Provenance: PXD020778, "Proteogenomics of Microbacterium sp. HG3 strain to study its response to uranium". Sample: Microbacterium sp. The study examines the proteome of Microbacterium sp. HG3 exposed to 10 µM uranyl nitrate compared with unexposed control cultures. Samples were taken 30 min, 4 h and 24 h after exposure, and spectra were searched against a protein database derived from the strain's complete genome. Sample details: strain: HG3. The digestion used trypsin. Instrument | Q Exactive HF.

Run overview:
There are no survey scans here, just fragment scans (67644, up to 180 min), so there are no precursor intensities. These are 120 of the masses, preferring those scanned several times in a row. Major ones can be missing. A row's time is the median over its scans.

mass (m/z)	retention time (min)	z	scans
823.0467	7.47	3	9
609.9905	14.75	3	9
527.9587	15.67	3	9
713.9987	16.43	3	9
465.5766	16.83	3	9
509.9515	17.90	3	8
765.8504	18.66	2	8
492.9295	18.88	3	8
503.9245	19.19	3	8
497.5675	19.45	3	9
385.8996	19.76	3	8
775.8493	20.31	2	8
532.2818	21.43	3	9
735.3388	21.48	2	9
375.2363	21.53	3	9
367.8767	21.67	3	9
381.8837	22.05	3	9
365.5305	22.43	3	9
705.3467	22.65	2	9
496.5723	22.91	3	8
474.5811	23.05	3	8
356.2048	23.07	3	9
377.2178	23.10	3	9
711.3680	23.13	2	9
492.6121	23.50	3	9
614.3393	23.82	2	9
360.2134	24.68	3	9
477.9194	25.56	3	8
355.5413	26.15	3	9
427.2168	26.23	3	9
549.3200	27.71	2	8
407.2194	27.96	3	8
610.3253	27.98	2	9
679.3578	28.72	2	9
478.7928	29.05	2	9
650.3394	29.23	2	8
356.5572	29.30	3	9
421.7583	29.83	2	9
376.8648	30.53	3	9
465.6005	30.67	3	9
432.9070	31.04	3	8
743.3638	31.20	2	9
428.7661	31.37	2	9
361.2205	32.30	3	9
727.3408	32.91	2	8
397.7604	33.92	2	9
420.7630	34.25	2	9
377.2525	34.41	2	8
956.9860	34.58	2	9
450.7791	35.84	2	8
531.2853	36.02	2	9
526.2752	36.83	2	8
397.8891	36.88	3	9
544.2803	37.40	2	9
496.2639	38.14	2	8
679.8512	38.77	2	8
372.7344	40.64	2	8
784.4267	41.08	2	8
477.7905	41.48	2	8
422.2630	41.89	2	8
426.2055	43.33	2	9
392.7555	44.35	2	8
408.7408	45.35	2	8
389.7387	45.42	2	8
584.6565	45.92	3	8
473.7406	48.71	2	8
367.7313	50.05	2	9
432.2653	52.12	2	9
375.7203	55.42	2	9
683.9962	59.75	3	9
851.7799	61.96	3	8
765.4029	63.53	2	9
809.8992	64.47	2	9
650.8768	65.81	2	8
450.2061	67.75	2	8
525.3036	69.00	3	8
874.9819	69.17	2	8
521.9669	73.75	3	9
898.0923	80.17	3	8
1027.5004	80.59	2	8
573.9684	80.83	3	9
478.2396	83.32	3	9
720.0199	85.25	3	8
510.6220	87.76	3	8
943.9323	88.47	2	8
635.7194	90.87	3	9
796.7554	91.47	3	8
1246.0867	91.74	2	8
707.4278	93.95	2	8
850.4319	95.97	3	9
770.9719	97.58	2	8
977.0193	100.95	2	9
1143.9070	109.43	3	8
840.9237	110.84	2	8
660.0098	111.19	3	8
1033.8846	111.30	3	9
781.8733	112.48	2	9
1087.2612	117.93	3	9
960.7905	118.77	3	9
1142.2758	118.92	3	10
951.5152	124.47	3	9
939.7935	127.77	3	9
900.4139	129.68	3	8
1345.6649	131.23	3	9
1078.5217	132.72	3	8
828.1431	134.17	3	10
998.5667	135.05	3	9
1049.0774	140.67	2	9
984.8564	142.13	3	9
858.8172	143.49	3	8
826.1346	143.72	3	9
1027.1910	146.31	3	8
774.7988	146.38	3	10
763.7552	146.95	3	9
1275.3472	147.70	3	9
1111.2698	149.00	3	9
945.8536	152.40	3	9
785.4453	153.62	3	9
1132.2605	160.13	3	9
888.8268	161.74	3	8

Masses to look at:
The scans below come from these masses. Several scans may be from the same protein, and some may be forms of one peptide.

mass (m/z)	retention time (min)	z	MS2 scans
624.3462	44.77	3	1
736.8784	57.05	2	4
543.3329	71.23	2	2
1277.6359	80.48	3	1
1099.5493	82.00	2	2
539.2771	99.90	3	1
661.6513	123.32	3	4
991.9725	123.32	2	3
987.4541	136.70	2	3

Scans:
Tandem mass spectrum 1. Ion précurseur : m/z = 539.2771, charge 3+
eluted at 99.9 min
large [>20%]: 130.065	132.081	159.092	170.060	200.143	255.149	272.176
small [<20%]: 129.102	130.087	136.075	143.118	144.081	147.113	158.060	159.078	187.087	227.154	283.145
Explained peaks: {"272.176": "y(2) +PR", "255.149": "y(2)-NH3", "159.092": "imm(W)"}
Potential peptides:
- WEFRM(+15.99)GLVTAHPR | 0.35

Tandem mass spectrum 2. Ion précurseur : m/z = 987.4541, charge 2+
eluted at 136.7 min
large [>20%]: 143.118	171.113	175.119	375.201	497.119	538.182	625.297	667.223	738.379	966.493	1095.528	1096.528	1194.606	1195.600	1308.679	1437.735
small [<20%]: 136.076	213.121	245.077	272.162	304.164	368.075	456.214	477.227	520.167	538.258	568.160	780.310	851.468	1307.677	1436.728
Explained peaks: {"175.119": "y(1) +R", "304.164": "y(2) +E", "375.201": "y(3) +A", "538.258": "y(4) +Y", "625.297": "y(5) +S", "738.379": "y(6) +L", "851.468": "y(7) +L", "966.493": "y(8) +D", "1095.528": "y(9) +E", "1194.606": "y(10) +V", "1307.677": "y(11) +I", "1436.728": "y(12) +E", "171.113": "b(2) +AV", "272.162": "b(3) +T", "538.182": "b(5) +C(+47.98)D", "667.223": "b(6) +E", "780.310": "b(7) +I", "520.167": "b(5)-H2O", "143.118": "a(2)", "245.077": "internal-DE", "368.075": "internal-TC(+47.98)D", "497.119": "internal-TC(+47.98)DE", "136.076": "imm(Y)", "1096.528": "y(9) M+1"}
Potential peptides:
- AVTC(+47.98)DEIVEDLLSYAER | 0.85

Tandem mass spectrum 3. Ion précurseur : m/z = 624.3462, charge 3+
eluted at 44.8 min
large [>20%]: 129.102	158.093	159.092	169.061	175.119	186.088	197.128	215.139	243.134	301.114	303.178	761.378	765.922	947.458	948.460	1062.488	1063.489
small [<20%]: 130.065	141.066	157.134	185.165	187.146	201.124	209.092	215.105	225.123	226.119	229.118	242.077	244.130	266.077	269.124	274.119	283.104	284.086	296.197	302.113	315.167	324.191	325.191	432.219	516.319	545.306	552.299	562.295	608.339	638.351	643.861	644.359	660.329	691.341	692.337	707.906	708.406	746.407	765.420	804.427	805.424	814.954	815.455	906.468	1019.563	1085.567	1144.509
Explained peaks: {"175.119": "y(1) +R", "516.319": "y(4) +LVE", "746.407": "y(6) +TE", "608.339": "y(10) 2+", "643.861": "y(11) 2+ +A", "707.906": "y(12) 2+ +K", "765.420": "y(13) 2+ +D", "814.954": "y(14) 2+ +V", "243.134": "b(2) +EL", "158.093": "y(1)-NH3", "1085.567": "y(9)-NH3", "225.123": "b(2)-H2O", "324.191": "b(3)-H2O", "638.351": "b(6)-H2O", "215.139": "a(2)", "315.167": "internal-DKA", "644.359": "y(11) 2+ M+1", "708.406": "y(12) 2+ M+1", "815.455": "y(14) 2+ M+1"}
Potential peptides:
- ELVDKAIAERTELVER | 0.99

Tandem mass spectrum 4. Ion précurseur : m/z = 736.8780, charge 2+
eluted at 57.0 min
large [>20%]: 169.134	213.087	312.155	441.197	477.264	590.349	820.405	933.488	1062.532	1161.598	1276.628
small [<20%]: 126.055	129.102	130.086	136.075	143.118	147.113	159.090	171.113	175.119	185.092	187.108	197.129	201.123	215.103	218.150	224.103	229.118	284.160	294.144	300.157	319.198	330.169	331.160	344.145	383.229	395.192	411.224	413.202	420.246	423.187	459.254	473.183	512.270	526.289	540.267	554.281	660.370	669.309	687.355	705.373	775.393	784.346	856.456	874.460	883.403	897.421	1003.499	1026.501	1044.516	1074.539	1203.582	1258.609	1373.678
Explained peaks: {"147.113": "y(1) +K", "218.150": "y(2) +A", "319.198": "y(3) +T", "420.246": "y(4) +T", "477.264": "y(5) +G", "590.349": "y(6) +I", "705.373": "y(7) +D", "820.405": "y(8) +D", "933.488": "y(9) +I", "1062.532": "y(10) +E", "1161.598": "y(11) +V", "1276.628": "y(12) +D", "1373.678": "y(13) +P", "197.129": "b(2) +VP", "312.155": "b(3) +D", "411.224": "b(4) +V", "540.267": "b(5) +E", "883.403": "b(8) +IDD", "129.102": "y(1)-H2O", "130.086": "y(1)-NH3", "201.123": "y(2)-NH3", "459.254": "y(5)-H2O", "1044.516": "y(10)-H2O", "1258.609": "y(12)-H2O", "294.144": "b(3)-H2O", "169.134": "a(2)", "284.160": "a(3)", "383.229": "a(4)", "512.270": "a(5)", "143.118": "internal-IG-CO", "171.113": "internal-IG", "185.092": "internal-PD-CO", "187.108": "internal-DV-CO", "213.087": "internal-PD", "215.103": "internal-DV", "229.118": "internal-VE", "331.160": "internal-GTTA", "344.145": "internal-DVE", "441.197": "internal-PDVE", "554.281": "internal-PDVEI", "669.309": "internal-PDVEID"}
Potential peptides:
- VPDVEIDDIGTTAK | 0.99

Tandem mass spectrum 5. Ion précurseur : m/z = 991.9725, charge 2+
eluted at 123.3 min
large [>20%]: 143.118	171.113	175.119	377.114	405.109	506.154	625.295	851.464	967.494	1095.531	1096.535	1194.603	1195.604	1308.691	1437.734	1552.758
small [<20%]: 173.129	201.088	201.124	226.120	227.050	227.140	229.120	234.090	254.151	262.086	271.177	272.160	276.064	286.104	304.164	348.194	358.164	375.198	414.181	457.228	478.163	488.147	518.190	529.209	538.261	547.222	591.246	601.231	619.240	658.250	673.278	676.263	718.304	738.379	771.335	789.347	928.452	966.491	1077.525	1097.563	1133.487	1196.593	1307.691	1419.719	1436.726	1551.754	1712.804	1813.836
Compared with scan 2, this peptide measures about 9.04 Da heavier. Recurring here: scan 2's y(5), y(6), y(7), y(8), y(9), y(10), y(11) and y(12). Shifted by that mass: scan 2's b(5) to 547.222, b(6) to 676.263, b(7) to 789.347.
Explained peaks: {"175.119": "y(1) +R", "304.164": "y(2) +E", "375.198": "y(3) +A", "538.261": "y(4) +Y", "625.295": "y(5) +S", "738.379": "y(6) +L", "851.464": "y(7) +L", "966.491": "y(8) +D", "1095.531": "y(9) +E", "1194.603": "y(10) +V", "1307.691": "y(11) +I", "1436.726": "y(12) +E", "1551.754": "y(13) +D", "171.113": "b(2) +AV", "272.160": "b(3) +T", "547.222": "b(5) +C(+57.02)D", "676.263": "b(6) +E", "789.347": "b(7) +I", "1077.525": "y(9)-H2O", "254.151": "b(3)-H2O", "414.181": "b(4)-H2O", "529.209": "b(5)-H2O", "658.250": "b(6)-H2O", "771.335": "b(7)-H2O", "143.118": "a(2)", "173.129": "internal-VT-CO", "201.088": "internal-AE", "201.124": "internal-VT", "229.120": "internal-VE", "234.090": "internal-TC(+57.02)-CO", "262.086": "internal-TC(+57.02)", "276.064": "internal-C(+57.02)D", "358.164": "internal-DEI", "377.114": "internal-TC(+57.02)D", "405.109": "internal-C(+57.02)DE", "457.228": "internal-DEIV", "506.154": "internal-TC(+57.02)DE", "518.190": "internal-C(+57.02)DEI", "1096.535": "y(9) M+1"}
Potential peptides:
- AVTC(+57.02)DEIVEDLLSYAER | 0.99

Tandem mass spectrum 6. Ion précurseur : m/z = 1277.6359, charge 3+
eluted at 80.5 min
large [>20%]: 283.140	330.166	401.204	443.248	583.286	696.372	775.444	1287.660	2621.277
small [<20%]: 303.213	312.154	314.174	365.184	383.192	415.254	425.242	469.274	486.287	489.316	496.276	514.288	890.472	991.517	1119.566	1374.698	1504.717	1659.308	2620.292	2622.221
Explained peaks: {"303.213": "y(2) +KR", "489.316": "y(4) +SV", "775.444": "y(7) +ASQ", "890.472": "y(8) +D", "991.517": "y(9) +T", "1119.566": "y(11) +GA", "1287.660": "y(13) +PA", "1374.698": "y(14) +S", "2620.292": "y(26)", "330.166": "b(3) +SIE", "443.248": "b(4) +L", "514.288": "b(5) +A", "312.154": "b(3)-H2O", "425.242": "b(4)-H2O", "496.276": "b(5)-H2O", "2621.277": "b(26)-H2O", "2622.221": "b(26)-NH3", "415.254": "a(4)", "283.140": "internal-PGQ", "314.174": "internal-ELA", "583.286": "internal-PGQTAQ"}
Potential peptides:
- SIELAPGQTAQLPNGLGSVTFEDESPAGATDASQSVKR at M+2 | 0.45
- SIELAPGQTAQLPN(+0.98)GLGSVTFEDESPAGATDASQSVKR at M+1 | 0.40
A deamidated peptide is hard to tell from a heavier isotope of the unmodified one.

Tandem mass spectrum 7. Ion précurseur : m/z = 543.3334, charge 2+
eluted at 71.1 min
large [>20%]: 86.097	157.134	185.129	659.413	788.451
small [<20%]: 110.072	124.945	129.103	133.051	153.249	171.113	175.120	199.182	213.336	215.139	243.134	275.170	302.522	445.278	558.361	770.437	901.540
Explained peaks: {"275.170": "y(3) +GAK", "445.278": "y(5) +GL", "558.361": "y(6) +L", "659.413": "y(7) +T", "788.451": "y(8) +E", "901.540": "y(9) +L", "185.129": "b(2) +AL", "129.103": "y(1)-H2O", "770.437": "y(8)-H2O", "157.134": "a(2)", "171.113": "internal-LG", "215.139": "internal-TL", "243.134": "internal-LE", "86.097": "imm(L/I)"}
Potential peptides:
- ALLETLGLGAK | 0.99

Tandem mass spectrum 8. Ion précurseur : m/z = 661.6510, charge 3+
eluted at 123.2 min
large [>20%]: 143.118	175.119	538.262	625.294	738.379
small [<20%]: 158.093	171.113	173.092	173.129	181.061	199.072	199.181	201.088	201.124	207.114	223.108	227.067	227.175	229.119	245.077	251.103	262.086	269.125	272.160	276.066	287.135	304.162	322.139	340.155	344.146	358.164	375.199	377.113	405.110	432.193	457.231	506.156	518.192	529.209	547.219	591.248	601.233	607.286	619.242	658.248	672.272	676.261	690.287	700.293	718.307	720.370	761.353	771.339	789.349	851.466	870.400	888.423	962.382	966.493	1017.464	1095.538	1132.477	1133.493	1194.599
Same neutral mass as scan 5, at another charge and at about the same time. Shared peaks include that scan's y(3), y(4), y(5), y(6), y(7), y(8), y(9) and y(10).
Explained peaks: {"175.119": "y(1) +R", "304.162": "y(2) +E", "375.199": "y(3) +A", "538.262": "y(4) +Y", "625.294": "y(5) +S", "738.379": "y(6) +L", "851.466": "y(7) +L", "966.493": "y(8) +D", "1095.538": "y(9) +E", "1194.599": "y(10) +V", "171.113": "b(2) +AV", "272.160": "b(3) +T", "432.193": "b(4) +C(+57.02)", "547.219": "b(5) +D", "676.261": "b(6) +E", "789.349": "b(7) +I", "888.423": "b(8) +V", "1017.464": "b(9) +E", "1132.477": "b(10) +D", "158.093": "y(1)-NH3", "287.135": "y(2)-NH3", "607.286": "y(5)-H2O", "720.370": "y(6)-H2O", "529.209": "b(5)-H2O", "658.248": "b(6)-H2O", "771.339": "b(7)-H2O", "870.400": "b(8)-H2O", "143.118": "a(2)", "761.353": "a(7)", "173.092": "internal-AE-CO", "173.129": "internal-VT-CO", "199.181": "internal-LL-CO", "201.088": "internal-AE", "201.124": "internal-VT", "223.108": "internal-SY-CO", "227.067": "internal-DE-H2O", "227.175": "internal-LL", "229.119": "internal-VE", "245.077": "internal-DE", "251.103": "internal-SY", "262.086": "internal-TC(+57.02)", "276.066": "internal-C(+57.02)D", "322.139": "internal-SYA", "344.146": "internal-VED", "358.164": "internal-DEI", "377.113": "internal-TC(+57.02)D", "405.110": "internal-C(+57.02)DE", "457.231": "internal-DEIV", "506.156": "internal-TC(+57.02)DE", "518.192": "internal-C(+57.02)DEI"}
Potential peptides:
- AVTC(+57.02)DEIVEDLLSYAER | 0.99

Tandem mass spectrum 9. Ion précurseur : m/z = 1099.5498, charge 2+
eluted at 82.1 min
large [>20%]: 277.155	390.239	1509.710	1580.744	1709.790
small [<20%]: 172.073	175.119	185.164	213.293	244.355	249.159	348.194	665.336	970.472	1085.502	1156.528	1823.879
Explained peaks: {"175.119": "y(1) +R", "665.336": "y(6)", "970.472": "y(9) +SFA", "1085.502": "y(10) +D", "1156.528": "y(11) +A", "1509.710": "y(15)", "1580.744": "y(16) +A", "1709.790": "y(17) +E", "277.155": "b(2) +LY", "390.239": "b(3) +L", "249.159": "a(2)"}
Potential peptides:
- LYLVEAPANAADSFAGQAAYR | 0.99

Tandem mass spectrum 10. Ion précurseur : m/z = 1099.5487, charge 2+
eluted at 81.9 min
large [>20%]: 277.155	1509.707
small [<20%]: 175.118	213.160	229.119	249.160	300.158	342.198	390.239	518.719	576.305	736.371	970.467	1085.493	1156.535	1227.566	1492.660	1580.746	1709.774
The same precursor as scan 9 and at about the same time. The peaks in common include that scan's b(3), y(1), y(9), y(10), y(11), y(15), y(16) and y(17).
Explained peaks: {"175.118": "y(1) +R", "736.371": "y(7)", "970.467": "y(9) +SF", "1085.493": "y(10) +D", "1156.535": "y(11) +A", "1227.566": "y(12) +A", "1509.707": "y(15) +PAN", "1580.746": "y(16) +A", "1709.774": "y(17) +E", "277.155": "b(2) +LY", "390.239": "b(3) +L", "1492.660": "y(15)-NH3", "249.160": "a(2)", "213.160": "internal-LV", "229.119": "internal-VE", "342.198": "internal-LVE"}
Potential peptides:
- LYLVEAPANAADSFAGQAAYR | 0.99

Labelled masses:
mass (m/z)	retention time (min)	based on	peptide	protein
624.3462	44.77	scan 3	ELVDKAIAERTELVER	-
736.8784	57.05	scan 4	VPDVEIDDIGTTAK	-
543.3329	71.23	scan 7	ALLETLGLGAK	-
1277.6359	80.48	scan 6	SIELAPGQTAQLPNGLGSVTFEDESPAGATDASQSVKR at M+2 (uncertain)	-
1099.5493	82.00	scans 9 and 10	LYLVEAPANAADSFAGQAAYR	-
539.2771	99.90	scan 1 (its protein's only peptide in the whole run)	WEFRM(+15.99)GLVTAHPR (only a guess)	Low molecular weight protein antigen 6 PH domain-containing protein (A0A2T7WWZ1), if the peptide is right (rests on one peptide)
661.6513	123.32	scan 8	AVTC(+57.02)DEIVEDLLSYAER	-
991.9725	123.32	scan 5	AVTC(+57.02)DEIVEDLLSYAER	-
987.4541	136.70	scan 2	AVTC(+47.98)DEIVEDLLSYAER	-